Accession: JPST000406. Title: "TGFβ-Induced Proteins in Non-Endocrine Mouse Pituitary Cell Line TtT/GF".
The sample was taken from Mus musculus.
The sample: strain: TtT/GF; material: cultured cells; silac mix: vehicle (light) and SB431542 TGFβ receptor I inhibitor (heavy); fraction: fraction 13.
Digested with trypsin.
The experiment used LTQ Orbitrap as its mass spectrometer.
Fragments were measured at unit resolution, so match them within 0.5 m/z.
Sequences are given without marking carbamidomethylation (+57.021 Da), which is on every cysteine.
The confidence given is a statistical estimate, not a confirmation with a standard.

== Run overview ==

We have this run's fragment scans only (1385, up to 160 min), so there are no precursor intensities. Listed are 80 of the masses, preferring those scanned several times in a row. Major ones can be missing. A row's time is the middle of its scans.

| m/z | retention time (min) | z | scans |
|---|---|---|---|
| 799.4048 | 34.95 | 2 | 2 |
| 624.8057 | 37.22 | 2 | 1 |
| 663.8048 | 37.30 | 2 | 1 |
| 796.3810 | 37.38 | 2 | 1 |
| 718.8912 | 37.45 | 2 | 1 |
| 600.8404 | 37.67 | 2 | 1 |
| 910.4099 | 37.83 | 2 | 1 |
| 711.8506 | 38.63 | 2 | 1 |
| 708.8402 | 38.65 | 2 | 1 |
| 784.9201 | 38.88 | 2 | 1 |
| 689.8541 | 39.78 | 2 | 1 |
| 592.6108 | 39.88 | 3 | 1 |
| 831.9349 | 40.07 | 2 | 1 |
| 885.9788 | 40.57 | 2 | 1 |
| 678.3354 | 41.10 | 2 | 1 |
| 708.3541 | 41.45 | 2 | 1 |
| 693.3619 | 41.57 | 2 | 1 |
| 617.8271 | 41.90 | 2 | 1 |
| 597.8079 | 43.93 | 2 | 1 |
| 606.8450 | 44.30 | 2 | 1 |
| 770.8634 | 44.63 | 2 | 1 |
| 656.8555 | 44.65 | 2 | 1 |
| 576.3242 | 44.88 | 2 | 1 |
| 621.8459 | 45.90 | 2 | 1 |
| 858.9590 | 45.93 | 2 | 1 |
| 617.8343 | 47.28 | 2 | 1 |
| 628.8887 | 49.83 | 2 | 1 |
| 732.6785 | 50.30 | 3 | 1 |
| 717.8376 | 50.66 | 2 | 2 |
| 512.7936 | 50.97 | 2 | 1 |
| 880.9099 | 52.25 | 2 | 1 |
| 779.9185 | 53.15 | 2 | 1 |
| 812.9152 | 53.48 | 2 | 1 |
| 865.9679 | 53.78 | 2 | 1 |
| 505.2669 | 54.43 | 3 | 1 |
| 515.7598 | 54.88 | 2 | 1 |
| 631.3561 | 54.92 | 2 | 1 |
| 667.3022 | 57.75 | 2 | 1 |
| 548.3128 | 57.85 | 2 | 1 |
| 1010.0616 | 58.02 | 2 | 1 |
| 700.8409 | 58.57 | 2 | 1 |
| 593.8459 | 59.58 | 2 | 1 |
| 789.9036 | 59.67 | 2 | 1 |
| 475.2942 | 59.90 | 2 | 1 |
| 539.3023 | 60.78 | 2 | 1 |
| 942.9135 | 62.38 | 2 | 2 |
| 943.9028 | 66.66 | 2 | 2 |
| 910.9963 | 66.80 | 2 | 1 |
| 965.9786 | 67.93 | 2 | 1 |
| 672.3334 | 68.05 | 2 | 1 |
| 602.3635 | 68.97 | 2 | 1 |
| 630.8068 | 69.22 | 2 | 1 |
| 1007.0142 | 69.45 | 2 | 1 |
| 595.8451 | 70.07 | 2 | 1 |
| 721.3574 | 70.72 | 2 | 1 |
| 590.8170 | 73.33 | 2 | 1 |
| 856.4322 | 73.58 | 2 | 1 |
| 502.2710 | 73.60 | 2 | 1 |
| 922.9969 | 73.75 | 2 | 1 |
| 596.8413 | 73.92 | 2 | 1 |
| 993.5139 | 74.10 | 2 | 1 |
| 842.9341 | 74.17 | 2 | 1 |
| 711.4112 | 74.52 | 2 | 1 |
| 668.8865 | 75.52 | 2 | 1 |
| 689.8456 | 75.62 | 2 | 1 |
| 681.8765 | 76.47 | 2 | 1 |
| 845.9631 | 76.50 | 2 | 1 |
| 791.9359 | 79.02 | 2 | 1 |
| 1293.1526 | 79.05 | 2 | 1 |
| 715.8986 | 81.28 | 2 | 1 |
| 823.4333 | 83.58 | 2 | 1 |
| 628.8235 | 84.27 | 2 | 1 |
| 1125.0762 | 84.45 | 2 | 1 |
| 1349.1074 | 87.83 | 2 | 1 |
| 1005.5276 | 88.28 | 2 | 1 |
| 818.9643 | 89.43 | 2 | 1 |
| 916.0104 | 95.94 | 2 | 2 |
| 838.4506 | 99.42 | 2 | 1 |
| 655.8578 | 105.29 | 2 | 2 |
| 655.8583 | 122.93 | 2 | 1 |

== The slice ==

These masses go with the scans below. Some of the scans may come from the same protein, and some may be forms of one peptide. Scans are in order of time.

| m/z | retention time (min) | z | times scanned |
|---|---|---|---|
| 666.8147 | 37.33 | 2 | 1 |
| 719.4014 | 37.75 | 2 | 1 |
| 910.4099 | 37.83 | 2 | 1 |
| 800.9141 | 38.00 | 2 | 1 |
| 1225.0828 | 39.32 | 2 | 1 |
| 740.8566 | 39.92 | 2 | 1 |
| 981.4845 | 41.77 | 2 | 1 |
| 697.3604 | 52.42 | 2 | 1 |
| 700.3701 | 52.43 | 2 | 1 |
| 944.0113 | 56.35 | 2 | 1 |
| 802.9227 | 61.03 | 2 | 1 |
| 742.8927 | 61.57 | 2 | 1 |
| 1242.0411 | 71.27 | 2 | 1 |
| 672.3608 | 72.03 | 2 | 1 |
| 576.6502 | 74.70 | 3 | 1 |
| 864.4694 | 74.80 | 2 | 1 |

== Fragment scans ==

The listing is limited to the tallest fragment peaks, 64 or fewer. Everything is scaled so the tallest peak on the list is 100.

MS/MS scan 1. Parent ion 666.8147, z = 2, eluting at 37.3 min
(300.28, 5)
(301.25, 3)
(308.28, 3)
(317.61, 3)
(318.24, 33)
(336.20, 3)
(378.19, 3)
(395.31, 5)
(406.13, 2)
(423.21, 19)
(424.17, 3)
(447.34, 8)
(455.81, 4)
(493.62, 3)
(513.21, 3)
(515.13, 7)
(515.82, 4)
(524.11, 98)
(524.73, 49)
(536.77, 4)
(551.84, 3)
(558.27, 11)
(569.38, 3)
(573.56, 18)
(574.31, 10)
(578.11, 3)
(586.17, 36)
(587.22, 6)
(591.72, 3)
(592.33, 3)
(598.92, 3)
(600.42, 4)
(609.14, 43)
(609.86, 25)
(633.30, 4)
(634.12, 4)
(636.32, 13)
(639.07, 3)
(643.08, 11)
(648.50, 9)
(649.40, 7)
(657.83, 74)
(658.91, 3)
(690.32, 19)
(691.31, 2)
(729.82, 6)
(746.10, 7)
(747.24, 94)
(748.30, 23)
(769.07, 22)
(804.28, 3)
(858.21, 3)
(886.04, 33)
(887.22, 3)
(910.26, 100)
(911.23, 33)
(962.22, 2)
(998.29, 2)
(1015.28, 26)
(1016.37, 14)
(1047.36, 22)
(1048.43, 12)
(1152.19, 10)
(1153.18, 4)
Sequences that fit:
* DAVHYGGWEHR(+6) (confident)
Ion assignments: y(2) 318.24 | y(4) 633.30 | y(5) 690.32 | y(6) 747.24 | y(7) 910.26 | y(8) 1047.36 | y(8)²⁺ 524.11 | y(9)²⁺ 573.56 | y(10)²⁺ 609.14 | b(4) 423.21 | b(5) 586.17 | b(6) 643.08 | b(8) 886.04 | b(9) 1015.28 | b(10) 1152.19 | prec-H2O²⁺ 657.83 | b(4) 13C 424.17 | b(5) 13C 587.22 | y(5) 13C 691.31 | y(6) 13C 748.30 | b(8) 13C 887.22 | y(7) 13C 911.23 | b(9) 13C 1016.37 | y(8) 13C 1048.43 | b(10) 13C 1153.18

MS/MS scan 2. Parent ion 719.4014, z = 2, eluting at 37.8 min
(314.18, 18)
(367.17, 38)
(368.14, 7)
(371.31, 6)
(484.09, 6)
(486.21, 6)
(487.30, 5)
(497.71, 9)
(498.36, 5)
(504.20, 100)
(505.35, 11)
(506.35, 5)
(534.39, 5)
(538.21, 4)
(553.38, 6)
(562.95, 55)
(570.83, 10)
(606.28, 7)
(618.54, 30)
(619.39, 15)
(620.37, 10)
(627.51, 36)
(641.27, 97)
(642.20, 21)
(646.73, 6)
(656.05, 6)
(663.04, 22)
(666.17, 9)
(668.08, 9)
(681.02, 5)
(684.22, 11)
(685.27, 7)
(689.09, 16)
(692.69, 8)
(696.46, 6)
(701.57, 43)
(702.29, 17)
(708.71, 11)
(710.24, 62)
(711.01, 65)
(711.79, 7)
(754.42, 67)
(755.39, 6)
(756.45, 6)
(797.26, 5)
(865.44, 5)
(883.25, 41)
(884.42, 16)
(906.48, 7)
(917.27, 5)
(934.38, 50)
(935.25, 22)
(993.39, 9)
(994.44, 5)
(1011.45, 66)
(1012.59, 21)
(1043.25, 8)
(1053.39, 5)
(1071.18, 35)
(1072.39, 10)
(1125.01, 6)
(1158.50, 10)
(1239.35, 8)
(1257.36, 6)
Sequences that fit:
* LAEIQELHHSVR(+6) (confident)
Ion assignments: y(3) 367.17 | y(4) 504.20 | y(5) 641.27 | y(6) 754.42 | y(7) 883.25 | y(8) 1011.45 | y(9)²⁺ 562.95 | y(10)²⁺ 627.51 | y(11)²⁺ 663.04 | b(3) 314.18 | b(6) 684.22 | b(7) 797.26 | b(8) 934.38 | b(10) 1158.50 | y(4)-H2O 486.21 | y(7)-H2O 865.44 | y(8)-H2O 993.39 | b(5)-NH3 538.21 | b(6)-H2O 666.17 | b(9)-H2O 1053.39 | a(8) 906.48 | prec-H2O²⁺ 710.24 | y(3) 13C 368.14 | y(4) 13C 505.35 | y(5) 13C 642.20 | y(6) 13C 755.39 | y(7) 13C 884.42 | b(8) 13C 935.25 | y(8) 13C 1012.59

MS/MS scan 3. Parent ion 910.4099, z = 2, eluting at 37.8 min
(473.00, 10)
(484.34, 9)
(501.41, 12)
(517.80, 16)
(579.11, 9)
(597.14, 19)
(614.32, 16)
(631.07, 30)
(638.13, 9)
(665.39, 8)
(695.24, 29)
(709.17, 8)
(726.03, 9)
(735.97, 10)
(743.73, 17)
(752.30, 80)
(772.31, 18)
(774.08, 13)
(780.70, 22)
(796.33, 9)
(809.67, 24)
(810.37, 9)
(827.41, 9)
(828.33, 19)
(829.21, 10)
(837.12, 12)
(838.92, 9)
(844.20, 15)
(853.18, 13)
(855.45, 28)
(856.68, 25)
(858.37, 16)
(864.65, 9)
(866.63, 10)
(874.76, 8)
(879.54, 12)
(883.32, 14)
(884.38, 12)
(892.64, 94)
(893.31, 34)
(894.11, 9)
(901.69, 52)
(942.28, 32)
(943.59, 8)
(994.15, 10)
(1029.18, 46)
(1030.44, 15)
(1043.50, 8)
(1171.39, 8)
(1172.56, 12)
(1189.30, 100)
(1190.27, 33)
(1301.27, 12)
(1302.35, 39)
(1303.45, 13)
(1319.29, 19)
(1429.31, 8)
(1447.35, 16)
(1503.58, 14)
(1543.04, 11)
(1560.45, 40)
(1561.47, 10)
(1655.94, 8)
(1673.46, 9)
Sequences that fit:
* NSDSNLCSSCGHQILK (confident)
Ion assignments: y(5) 638.13 | y(6) 695.24 | y(8) 942.28 | y(9) 1029.18 | y(10) 1189.30 | y(11) 1302.35 | y(12)²⁺ 709.17 | y(13) 1503.58 | y(13)²⁺ 752.30 | y(14)²⁺ 809.67 | y(15)²⁺ 853.18 | b(6) 631.07 | b(12) 1319.29 | b(13) 1447.35 | b(14) 1560.45 | b(14)²⁺ 780.70 | b(15) 1673.46 | y(10)-H2O 1171.39 | b(7)-NH3 774.08 | b(12)-H2O 1301.27 | b(13)-H2O 1429.31 | b(15)²⁺ or y(7)-H2O 837.12 | prec-H2O²⁺ 901.69 | y(10) 13C 1190.27 | y(11) 13C 1303.45 | b(14) 13C 1561.47

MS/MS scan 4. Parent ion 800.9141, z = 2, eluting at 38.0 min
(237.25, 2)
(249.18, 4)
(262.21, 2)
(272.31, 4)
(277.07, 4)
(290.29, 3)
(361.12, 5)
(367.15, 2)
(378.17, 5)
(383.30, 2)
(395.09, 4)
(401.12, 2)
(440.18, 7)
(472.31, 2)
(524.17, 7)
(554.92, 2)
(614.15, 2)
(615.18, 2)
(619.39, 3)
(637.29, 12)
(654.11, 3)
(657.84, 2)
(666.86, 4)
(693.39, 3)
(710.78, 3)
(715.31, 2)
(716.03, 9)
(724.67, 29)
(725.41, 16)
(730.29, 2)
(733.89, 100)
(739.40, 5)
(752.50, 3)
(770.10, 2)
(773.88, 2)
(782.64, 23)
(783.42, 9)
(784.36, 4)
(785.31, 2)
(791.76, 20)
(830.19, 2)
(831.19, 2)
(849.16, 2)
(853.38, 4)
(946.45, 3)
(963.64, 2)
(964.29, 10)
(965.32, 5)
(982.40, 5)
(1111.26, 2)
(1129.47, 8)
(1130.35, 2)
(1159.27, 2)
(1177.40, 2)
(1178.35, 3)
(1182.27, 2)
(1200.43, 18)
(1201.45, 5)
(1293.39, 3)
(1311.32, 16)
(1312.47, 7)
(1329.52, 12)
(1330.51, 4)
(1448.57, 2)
Sequences that fit:
* K(+6)HEAFETDFTVHK(+6) (confident)
Ion assignments: y(5) 637.29 | y(7) 853.38 | y(8) 982.40 | y(9) 1129.47 | y(10) 1200.43 | y(11) 1329.52 | y(12)²⁺ 733.89 | b(3) 401.12 | b(8) 964.29 | b(6)-H2O 730.29 | b(8)-H2O 946.45 | b(12)²⁺ or y(12)-H2O²⁺ 724.67 | prec-H2O²⁺ 791.76 | y(9) 13C 1130.35 | y(10) 13C 1201.45 | y(11) 13C 1330.51

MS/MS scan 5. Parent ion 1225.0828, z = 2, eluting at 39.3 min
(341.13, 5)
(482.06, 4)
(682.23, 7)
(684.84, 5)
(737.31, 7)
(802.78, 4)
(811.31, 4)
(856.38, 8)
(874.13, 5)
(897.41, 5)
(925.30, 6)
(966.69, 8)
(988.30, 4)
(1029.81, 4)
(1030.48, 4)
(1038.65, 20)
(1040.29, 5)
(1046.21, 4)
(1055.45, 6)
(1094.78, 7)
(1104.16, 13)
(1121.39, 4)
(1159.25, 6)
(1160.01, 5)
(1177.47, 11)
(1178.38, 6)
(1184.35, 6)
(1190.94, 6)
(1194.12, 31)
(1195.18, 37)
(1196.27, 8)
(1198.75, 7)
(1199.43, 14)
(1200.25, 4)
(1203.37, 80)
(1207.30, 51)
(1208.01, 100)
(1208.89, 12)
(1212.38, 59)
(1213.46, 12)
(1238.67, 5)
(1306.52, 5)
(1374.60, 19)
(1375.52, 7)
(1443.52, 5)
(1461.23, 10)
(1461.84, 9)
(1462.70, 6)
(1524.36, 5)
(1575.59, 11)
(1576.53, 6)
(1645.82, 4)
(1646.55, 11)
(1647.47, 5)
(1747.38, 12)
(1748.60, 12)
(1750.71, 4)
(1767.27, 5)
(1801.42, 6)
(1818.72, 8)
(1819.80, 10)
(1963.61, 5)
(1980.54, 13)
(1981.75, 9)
Sequences that fit:
* NQMGSLATANSHPTNNENVQPPK (confident)
Ion assignments: y(3) 341.13 | y(6) 682.23 | y(7) 811.31 | y(8) 925.30 | y(12) 1374.60 | y(13) 1461.84 | y(14) 1575.59 | y(15) 1646.55 | y(17) 1818.72 | y(20)²⁺ 1038.65 | y(21)²⁺ 1104.16 | b(10) 988.30 | b(12) 1212.38 | b(15) 1524.36 | b(19) 1980.54 | y(13)-H2O 1443.52 | b(9)-H2O 856.38 | b(17)-NH3 1750.71 | b(19)-NH3 1963.61 | a(12) 1184.35 | b(12) 13C 1213.46 | y(12) 13C 1375.52 | y(13) 13C 1462.70 | y(14) 13C 1576.53 | y(15) 13C 1647.47 | y(17) 13C 1819.80

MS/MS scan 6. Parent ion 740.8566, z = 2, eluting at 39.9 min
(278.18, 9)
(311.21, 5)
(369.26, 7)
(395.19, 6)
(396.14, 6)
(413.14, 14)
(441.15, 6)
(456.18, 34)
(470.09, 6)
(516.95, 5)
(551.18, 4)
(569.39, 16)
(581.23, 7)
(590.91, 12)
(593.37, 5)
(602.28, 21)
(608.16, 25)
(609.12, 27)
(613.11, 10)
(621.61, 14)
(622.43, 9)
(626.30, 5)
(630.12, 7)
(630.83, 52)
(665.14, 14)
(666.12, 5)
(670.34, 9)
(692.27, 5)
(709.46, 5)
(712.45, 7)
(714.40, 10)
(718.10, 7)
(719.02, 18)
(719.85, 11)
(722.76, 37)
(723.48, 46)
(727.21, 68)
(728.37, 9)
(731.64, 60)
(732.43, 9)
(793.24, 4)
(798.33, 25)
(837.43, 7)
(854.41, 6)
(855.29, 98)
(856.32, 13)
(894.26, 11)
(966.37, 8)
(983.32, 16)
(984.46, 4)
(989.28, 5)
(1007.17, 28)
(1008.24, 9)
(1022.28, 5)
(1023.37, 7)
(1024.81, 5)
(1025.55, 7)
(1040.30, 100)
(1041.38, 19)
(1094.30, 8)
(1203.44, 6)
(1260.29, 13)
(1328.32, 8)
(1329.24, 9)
Sequences that fit:
* GYGYGQGAGTLSTDK(+6) (confident)
Ion assignments: y(3) 369.26 | y(4) 456.18 | y(5) 569.39 | y(6) 670.34 | y(7) 727.21 | y(8) 798.33 | y(9) 855.29 | y(10) 983.32 | y(11) 1040.30 | y(12) 1203.44 | y(12)²⁺ 602.28 | y(13) 1260.29 | y(13)²⁺ 630.83 | y(14)²⁺ 712.45 | b(3) 278.18 | b(4) 441.15 | b(6) 626.30 | b(11) 1025.55 | b(14) 1328.32 | y(5)-H2O 551.18 | y(9)-H2O 837.43 | y(10)-NH3 966.37 | y(11)-H2O 1022.28 | y(11)-NH3 1023.37 | b(6)-H2O 608.16 | b(6)-NH3 609.12 | b(7)-H2O 665.14 | b(9)-H2O 793.24 | b(10)-H2O 894.26 | b(11)-H2O 1007.17 | b(12)-H2O 1094.30 | a(4) 413.14 | a(5) 470.09 | prec-H2O²⁺ 731.64 | y(7) 13C 728.37 | y(9) 13C 856.32 | y(10) 13C 984.46 | y(11) 13C 1041.38

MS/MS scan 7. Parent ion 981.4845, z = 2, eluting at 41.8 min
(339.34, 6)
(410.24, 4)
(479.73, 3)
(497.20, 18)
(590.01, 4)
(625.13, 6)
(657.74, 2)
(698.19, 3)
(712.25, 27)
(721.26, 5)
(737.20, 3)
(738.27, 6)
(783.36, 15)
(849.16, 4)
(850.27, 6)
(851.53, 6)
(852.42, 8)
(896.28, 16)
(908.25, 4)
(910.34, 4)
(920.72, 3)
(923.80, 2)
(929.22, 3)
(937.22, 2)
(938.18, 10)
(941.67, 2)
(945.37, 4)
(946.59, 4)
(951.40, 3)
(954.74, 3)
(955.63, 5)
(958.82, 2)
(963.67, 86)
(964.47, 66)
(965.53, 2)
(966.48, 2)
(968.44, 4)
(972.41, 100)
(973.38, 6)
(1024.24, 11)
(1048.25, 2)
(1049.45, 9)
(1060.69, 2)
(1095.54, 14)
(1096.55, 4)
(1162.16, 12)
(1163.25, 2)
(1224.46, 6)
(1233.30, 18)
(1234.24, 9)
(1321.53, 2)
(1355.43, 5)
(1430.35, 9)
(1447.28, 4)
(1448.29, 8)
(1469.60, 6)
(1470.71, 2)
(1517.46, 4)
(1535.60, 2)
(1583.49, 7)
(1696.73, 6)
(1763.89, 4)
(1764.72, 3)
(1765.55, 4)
Sequences that fit:
* QHLNNMEAQLASQSTQR(+6) (confident)
Ion assignments: y(3) 410.24 | y(4) 497.20 | y(5) 625.13 | y(6) 712.25 | y(7) 783.36 | y(8) 896.28 | y(9) 1024.24 | y(10) 1095.54 | y(11) 1224.46 | y(12) 1355.43 | y(13) 1469.60 | y(14) 1583.49 | y(15) 1696.73 | b(6) 738.27 | b(8) 938.18 | b(5)-NH3 590.01 | b(6)-NH3 721.26 | b(7)-H2O 849.16 | b(7)-NH3 850.27 | b(9)-H2O 1048.25 | b(9)-NH3 1049.45 | b(11)-NH3 1233.30 | b(14)-NH3 1535.60 | b(16)-H2O 1763.89 | a(8) 910.34 | prec-H2O²⁺ 972.41 | y(10) 13C 1096.55 | b(11)-NH3 13C 1234.24 | y(13) 13C 1470.71

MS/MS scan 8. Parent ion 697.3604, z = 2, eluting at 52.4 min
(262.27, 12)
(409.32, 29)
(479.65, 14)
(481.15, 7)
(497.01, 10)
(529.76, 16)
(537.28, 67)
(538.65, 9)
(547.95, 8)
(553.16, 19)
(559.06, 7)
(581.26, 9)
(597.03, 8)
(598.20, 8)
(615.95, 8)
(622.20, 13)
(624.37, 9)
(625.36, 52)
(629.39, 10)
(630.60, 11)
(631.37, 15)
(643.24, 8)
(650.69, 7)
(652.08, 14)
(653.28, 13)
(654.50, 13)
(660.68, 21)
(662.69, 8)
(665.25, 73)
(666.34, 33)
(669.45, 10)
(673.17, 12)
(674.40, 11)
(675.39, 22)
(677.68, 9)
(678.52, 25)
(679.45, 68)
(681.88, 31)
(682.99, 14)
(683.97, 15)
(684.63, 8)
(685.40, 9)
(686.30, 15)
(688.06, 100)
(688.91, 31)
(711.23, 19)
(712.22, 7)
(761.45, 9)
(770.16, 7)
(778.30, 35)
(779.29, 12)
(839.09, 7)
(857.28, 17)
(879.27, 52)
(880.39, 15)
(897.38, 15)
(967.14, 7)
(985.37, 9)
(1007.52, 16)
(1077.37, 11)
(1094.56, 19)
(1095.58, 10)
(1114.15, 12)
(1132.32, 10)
Sequences that fit:
* LGESQTLQQFSR (confident)
Ion assignments: y(2) 262.27 | y(3) 409.32 | y(4) 537.28 | y(5) 665.25 | y(6) 778.30 | y(7) 879.27 | y(8) 1007.52 | y(9) 1094.56 | y(9)²⁺ 547.95 | b(8) 857.28 | b(9) 985.37 | b(10) 1132.32 | b(6)-H2O 598.20 | b(7)-H2O 711.23 | prec-H2O²⁺ 688.06 | y(5) 13C 666.34 | y(6) 13C 779.29 | y(7) 13C 880.39 | y(9) 13C 1095.58

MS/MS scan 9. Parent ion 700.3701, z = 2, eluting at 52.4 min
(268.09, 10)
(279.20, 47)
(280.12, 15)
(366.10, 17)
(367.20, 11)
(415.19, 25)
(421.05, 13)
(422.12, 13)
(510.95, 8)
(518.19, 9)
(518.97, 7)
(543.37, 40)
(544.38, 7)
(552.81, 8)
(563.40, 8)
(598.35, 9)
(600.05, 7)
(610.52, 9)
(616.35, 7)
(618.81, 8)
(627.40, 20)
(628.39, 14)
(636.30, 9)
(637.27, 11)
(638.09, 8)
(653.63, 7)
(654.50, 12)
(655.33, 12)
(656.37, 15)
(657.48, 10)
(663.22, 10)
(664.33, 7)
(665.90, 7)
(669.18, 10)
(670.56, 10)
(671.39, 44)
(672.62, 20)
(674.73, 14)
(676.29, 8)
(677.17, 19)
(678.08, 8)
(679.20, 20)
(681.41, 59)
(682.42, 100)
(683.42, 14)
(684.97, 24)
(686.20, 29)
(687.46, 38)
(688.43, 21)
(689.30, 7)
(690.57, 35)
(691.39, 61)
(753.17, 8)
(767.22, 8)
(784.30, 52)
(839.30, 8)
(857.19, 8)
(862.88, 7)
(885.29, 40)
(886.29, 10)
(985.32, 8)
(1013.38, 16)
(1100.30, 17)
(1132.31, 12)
Compared with scan 8, the neutral mass is about 6.02 Da heavier. Recurring here: that scan's b(8), b(9) and b(10). Shifted by that mass: scan 8's y(2) to 268.09, y(3) to 415.19, y(4) to 543.37, y(5) to 671.39, y(6) to 784.30.
Sequences that fit:
* LGESQTLQQFSR(+6) (confident)
Ion assignments: y(2) 268.09 | y(3) 415.19 | y(4) 543.37 | y(5) 671.39 | y(6) 784.30 | y(7) 885.29 | y(8) 1013.38 | y(9) 1100.30 | b(6) 616.35 | b(8) 857.19 | b(9) 985.32 | b(10) 1132.31 | y(6)-NH3 767.22 | b(8)-H2O 839.30 | prec-H2O²⁺ 691.39 | y(4) 13C 544.38 | y(7) 13C 886.29

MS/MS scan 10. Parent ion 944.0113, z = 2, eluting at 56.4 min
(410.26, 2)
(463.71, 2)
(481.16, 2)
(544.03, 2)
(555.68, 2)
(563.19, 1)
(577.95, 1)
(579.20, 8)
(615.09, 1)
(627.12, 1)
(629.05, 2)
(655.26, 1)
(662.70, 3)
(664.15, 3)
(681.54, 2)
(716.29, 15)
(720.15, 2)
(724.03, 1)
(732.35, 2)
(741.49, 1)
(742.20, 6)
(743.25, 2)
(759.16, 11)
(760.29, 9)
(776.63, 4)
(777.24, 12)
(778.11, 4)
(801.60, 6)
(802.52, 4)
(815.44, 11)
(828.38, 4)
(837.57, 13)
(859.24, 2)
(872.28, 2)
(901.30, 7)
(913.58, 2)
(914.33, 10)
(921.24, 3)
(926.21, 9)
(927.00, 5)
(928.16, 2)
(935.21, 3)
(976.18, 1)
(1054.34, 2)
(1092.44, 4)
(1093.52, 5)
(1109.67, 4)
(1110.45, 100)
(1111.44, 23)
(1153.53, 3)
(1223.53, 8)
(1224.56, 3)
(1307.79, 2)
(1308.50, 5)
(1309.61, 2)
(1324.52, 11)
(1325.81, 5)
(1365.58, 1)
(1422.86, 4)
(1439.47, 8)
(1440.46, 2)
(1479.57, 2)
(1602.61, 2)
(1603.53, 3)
Sequences that fit:
* NVAYDTLPVVVHGNGPTK(+6) (confident)
Ion assignments: y(6) 579.20 | y(7) 716.29 | y(8) 815.44 | y(9) 914.33 | y(11) 1110.45 | y(12) 1223.53 | y(13) 1324.52 | y(13)²⁺ 662.70 | y(15) 1602.61 | y(16)²⁺ 837.57 | b(6) 664.15 | b(7) 777.24 | b(12) 1308.50 | b(13) 1365.58 | b(14) 1479.57 | y(11)-H2O 1092.44 | y(11)-NH3 1093.52 | y(16)-H2O²⁺ 828.38 | b(7)-H2O 759.16 | b(10)-H2O 1054.34 | b(11)-H2O 1153.53 | b(7) 13C 778.11 | y(11) 13C 1111.44 | y(12) 13C 1224.56 | b(12) 13C 1309.61

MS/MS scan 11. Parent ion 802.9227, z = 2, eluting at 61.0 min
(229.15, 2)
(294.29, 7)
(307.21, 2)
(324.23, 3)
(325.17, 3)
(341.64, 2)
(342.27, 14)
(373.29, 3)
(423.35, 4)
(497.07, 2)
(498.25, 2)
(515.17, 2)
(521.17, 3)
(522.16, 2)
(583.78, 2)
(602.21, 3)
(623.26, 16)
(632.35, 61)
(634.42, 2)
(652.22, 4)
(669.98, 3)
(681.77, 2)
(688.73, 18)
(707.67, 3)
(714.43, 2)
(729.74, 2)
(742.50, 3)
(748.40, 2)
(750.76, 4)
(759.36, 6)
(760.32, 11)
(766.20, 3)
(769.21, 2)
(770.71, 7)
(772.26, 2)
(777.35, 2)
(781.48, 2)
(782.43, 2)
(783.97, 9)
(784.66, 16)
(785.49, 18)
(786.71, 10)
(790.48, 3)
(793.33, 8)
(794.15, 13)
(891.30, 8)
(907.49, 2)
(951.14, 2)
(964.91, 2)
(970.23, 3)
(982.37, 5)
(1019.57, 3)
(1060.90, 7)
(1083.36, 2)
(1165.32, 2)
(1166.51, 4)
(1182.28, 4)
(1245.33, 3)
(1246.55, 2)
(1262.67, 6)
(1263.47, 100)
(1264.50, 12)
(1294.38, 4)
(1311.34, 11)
Sequences that fit:
* NNIPFQMHTVELR(+6) (confident)
Ion assignments: y(2) 294.29 | y(3) 423.35 | y(5) 623.26 | y(6) 760.32 | y(7) 891.30 | y(8) 1019.57 | y(9) 1166.51 | y(9)²⁺ 583.78 | y(10) 1263.47 | y(10)²⁺ 632.35 | y(11)²⁺ 688.73 | b(3) 342.27 | b(6) 714.43 | b(8) 982.37 | b(9) 1083.36 | b(10) 1182.28 | b(11) 1311.34 | b(3)-H2O 324.23 | b(11)-NH3 1294.38 | prec-H2O²⁺ 794.15 | y(10) 13C 1264.50

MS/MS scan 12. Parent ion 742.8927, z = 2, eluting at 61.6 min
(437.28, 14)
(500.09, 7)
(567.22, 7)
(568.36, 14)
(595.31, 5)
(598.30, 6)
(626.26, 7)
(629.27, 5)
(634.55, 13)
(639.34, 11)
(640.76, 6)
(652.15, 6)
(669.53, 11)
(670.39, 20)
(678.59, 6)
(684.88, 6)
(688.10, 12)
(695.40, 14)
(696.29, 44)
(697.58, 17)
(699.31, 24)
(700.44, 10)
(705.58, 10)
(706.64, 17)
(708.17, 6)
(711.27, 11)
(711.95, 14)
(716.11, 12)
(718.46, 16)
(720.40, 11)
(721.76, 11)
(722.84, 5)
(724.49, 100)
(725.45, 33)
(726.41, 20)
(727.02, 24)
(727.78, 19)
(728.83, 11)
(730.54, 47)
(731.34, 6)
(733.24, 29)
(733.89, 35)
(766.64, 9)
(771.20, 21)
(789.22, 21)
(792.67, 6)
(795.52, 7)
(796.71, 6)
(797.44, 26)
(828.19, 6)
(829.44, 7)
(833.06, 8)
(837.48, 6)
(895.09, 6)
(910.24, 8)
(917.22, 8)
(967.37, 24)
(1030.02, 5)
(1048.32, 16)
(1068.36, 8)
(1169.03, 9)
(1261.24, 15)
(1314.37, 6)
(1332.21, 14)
Sequences that fit:
* DTVTTGLTGAMNVAK(+6) (confident)
Ion assignments: y(4) 437.28 | y(5) 568.36 | y(6) 639.34 | y(7) 696.29 | y(8) 797.44 | y(9) 910.24 | y(10) 967.37 | y(11) 1068.36 | b(7) 688.10 | b(8) 789.22 | b(10) 917.22 | b(11) 1048.32 | b(5)-H2O 500.09 | b(8)-H2O 771.20 | b(9)-H2O 828.19 | b(14)-H2O 1314.37 | prec-H2O²⁺ 733.89

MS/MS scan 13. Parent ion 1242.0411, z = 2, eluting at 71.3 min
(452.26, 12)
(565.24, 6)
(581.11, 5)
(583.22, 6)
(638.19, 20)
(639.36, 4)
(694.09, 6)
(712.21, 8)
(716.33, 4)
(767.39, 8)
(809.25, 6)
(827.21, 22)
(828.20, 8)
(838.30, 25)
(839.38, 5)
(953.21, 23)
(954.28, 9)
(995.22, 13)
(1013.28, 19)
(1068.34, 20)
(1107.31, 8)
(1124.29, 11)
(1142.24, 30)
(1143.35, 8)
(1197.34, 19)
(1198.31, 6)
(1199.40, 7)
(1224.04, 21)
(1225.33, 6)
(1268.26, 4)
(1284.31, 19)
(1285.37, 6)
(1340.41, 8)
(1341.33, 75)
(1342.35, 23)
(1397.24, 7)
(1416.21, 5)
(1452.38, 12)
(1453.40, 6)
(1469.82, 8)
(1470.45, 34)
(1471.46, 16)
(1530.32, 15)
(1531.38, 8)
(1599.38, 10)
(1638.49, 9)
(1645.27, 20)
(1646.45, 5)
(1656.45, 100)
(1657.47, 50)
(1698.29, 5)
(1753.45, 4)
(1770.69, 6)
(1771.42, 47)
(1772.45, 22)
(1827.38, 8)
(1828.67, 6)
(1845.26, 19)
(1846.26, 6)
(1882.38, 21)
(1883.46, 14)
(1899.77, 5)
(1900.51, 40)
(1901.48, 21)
Sequences that fit:
* GPDEAIEDGEEGSEDDAEWVVTK(+6) (confident)
Ion assignments: y(4) 452.26 | y(5) 638.19 | y(6) 767.39 | y(7) 838.30 | y(8) 953.21 | y(9) 1068.34 | y(10) 1197.34 | y(11) 1284.31 | y(12) 1341.33 | y(13) 1470.45 | y(14) 1599.38 | y(15) 1656.45 | y(16) 1771.42 | y(17) 1900.51 | y(20)²⁺ 1107.31 | b(6) 583.22 | b(7) 712.21 | b(8) 827.21 | b(10) 1013.28 | b(11) 1142.24 | b(12) 1199.40 | b(15) 1530.32 | b(16) 1645.27 | b(18) 1845.26 | y(13)-H2O 1452.38 | y(15)-H2O 1638.49 | y(16)-H2O 1753.45 | b(6)-H2O 565.24 | b(7)-H2O 694.09 | b(8)-H2O 809.25 | b(10)-H2O 995.22 | b(11)-H2O 1124.29 | b(13)-H2O 1268.26 | b(14)-H2O 1397.24 | b(17)-H2O 1698.29 | b(18)-H2O 1827.38 | y(5) 13C 639.36 | b(8) 13C 828.20 | y(7) 13C 839.38 | y(8) 13C 954.28 | b(11) 13C 1143.35 | y(10) 13C 1198.31 | y(11) 13C 1285.37 | y(12) 13C 1342.35 | y(13) 13C 1471.46 | b(15) 13C 1531.38 | b(16) 13C 1646.45 | y(15) 13C 1657.47 | y(16) 13C 1772.45 | b(18) 13C 1846.26 | y(17) 13C 1901.48

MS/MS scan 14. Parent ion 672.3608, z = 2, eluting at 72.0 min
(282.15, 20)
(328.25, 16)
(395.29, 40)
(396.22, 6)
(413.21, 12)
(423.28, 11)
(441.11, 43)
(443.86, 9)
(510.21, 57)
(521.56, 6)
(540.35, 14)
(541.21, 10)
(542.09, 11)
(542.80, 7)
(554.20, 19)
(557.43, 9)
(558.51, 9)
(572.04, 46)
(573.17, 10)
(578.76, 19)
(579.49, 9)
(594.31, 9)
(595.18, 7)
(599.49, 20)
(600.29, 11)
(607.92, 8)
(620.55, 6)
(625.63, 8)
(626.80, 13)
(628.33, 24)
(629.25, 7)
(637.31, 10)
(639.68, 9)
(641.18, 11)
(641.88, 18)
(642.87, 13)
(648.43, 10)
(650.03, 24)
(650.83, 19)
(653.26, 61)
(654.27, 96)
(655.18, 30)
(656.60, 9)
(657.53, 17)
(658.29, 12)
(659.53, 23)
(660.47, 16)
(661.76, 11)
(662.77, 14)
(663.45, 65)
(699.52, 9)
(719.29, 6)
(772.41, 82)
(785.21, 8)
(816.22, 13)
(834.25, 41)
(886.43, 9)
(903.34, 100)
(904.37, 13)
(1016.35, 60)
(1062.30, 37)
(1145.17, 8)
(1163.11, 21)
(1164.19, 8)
Sequences that fit:
* GAAGALMVYDITR(+6) (confident)
Ion assignments: y(2) 282.15 | y(3) 395.29 | y(4) 510.21 | y(6) 772.41 | y(7) 903.34 | y(8) 1016.35 | b(5) 328.25 | b(6) 441.11 | b(7) 572.04 | b(9) 834.25 | b(11) 1062.30 | b(7)-H2O 554.20 | b(8)-H2O 653.26 | b(9)-H2O 816.22 | prec-H2O²⁺ 663.45 | y(3) 13C 396.22 | b(7) 13C 573.17 | y(7) 13C 904.37

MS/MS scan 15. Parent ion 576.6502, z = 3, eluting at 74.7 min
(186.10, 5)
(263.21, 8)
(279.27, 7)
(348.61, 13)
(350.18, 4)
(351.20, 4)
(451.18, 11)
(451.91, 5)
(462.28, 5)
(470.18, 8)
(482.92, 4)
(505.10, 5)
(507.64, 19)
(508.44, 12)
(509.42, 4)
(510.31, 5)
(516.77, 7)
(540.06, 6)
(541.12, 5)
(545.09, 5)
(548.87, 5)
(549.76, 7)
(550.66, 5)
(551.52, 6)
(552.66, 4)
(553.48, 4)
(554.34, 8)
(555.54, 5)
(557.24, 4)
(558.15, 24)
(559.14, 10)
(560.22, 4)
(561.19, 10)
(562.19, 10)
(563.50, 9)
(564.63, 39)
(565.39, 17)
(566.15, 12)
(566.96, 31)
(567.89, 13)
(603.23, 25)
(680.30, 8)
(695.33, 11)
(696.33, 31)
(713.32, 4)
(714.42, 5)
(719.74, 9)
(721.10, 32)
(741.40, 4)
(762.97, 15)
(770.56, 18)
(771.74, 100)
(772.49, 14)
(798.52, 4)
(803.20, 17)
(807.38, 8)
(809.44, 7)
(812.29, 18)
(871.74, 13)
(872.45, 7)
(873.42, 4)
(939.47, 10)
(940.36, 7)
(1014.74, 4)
Sequences that fit:
* NATVHPGLELPLMMAK(+6) (confident)
Ion assignments: y(6) 696.33 | y(6)²⁺ 348.61 | y(7) 809.44 | y(8)²⁺ 470.18 | y(13)²⁺ 721.10 | y(14)²⁺ 771.74 | y(15)²⁺ 807.38 | b(2) 186.10 | b(10)²⁺ 516.77 | y(14)-H2O²⁺ 762.97 | b(9)-H2O²⁺ 451.18 | y(11)²⁺ or b(6)-NH3 603.23

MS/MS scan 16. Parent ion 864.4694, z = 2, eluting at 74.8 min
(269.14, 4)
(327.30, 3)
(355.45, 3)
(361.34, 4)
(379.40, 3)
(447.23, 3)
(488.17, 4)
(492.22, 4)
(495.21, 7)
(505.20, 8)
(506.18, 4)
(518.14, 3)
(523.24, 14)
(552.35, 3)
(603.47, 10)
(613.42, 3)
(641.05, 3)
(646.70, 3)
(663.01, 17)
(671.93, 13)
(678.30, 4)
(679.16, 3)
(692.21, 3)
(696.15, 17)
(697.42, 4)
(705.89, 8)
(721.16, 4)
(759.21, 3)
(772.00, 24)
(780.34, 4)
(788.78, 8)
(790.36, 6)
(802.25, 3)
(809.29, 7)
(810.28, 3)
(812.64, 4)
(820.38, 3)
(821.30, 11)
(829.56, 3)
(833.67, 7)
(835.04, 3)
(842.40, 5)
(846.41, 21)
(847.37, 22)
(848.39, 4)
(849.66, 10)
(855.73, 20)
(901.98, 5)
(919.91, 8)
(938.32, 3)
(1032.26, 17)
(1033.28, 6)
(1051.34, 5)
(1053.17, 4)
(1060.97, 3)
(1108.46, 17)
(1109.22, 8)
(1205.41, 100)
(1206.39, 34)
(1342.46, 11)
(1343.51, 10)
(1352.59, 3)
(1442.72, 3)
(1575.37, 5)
The same neutral mass as scan 15, in a different charge state and at about the same time. Shared peaks include scan 15's y(6), y(7) and y(14)²⁺.
Sequences that fit:
* NATVHPGLELPLMMAK(+6) (confident)
Ion assignments: y(6) 696.15 | y(7) 809.29 | y(8) 938.32 | y(9) 1051.34 | y(10) 1108.46 | y(11) 1205.41 | y(11)²⁺ 603.47 | y(12) 1342.46 | y(12)²⁺ 671.93 | y(14)²⁺ 772.00 | b(5) 523.24 | b(8) 790.36 | b(10) 1032.26 | b(3)-H2O 269.14 | b(5)-H2O 505.20 | a(5) 495.21 | y(7) 13C 810.28 | y(11) 13C 1206.39 | y(12) 13C 1343.51

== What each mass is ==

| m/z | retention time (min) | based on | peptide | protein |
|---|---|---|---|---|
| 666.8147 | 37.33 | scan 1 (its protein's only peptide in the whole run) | DAVHYGGWEHR(+6) | Ganab (rests on one peptide) |
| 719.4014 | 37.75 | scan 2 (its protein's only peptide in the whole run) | LAEIQELHHSVR(+6) | Ccdc22 (rests on one peptide) |
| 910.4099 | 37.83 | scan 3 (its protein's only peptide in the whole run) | NSDSNLCSSCGHQILK | Pde3b (rests on one peptide) |
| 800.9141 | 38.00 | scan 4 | K(+6)HEAFETDFTVHK(+6) | Sptan1 |
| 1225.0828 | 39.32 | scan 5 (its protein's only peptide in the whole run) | NQMGSLATANSHPTNNENVQPPK | Sec24b (rests on one peptide) |
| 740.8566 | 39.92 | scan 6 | GYGYGQGAGTLSTDK(+6) | Csrp1 |
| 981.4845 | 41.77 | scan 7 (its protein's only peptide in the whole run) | QHLNNMEAQLASQSTQR(+6) | Tpr (rests on one peptide) |
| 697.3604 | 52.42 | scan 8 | LGESQTLQQFSR | Sptan1 |
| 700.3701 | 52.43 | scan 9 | LGESQTLQQFSR(+6) | Sptan1 |
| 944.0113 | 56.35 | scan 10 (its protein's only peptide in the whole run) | NVAYDTLPVVVHGNGPTK(+6) | Plod3 (rests on one peptide) |
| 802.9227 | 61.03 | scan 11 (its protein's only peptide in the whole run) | NNIPFQMHTVELR(+6) | Gstt1 (rests on one peptide) |
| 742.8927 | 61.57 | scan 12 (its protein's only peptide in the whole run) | DTVTTGLTGAMNVAK(+6) | Plin4 (rests on one peptide) |
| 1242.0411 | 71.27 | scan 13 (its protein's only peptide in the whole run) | GPDEAIEDGEEGSEDDAEWVVTK(+6) | Ehd2 (rests on one peptide) |
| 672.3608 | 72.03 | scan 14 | GAAGALMVYDITR(+6) | Rab14 |
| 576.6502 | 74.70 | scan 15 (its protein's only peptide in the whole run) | NATVHPGLELPLMMAK(+6) | Prpsap1 (rests on one peptide) |
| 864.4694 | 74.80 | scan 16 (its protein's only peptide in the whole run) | NATVHPGLELPLMMAK(+6) | Prpsap1 (rests on one peptide) |

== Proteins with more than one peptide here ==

- Scans 4, 8 and 9: 2 peptides of Spectrin alpha chain, non-erythrocytic 1 (Sptan1, P16546). These scans cover residues 1547-1558 and 1911-1923 of its 2472 residues.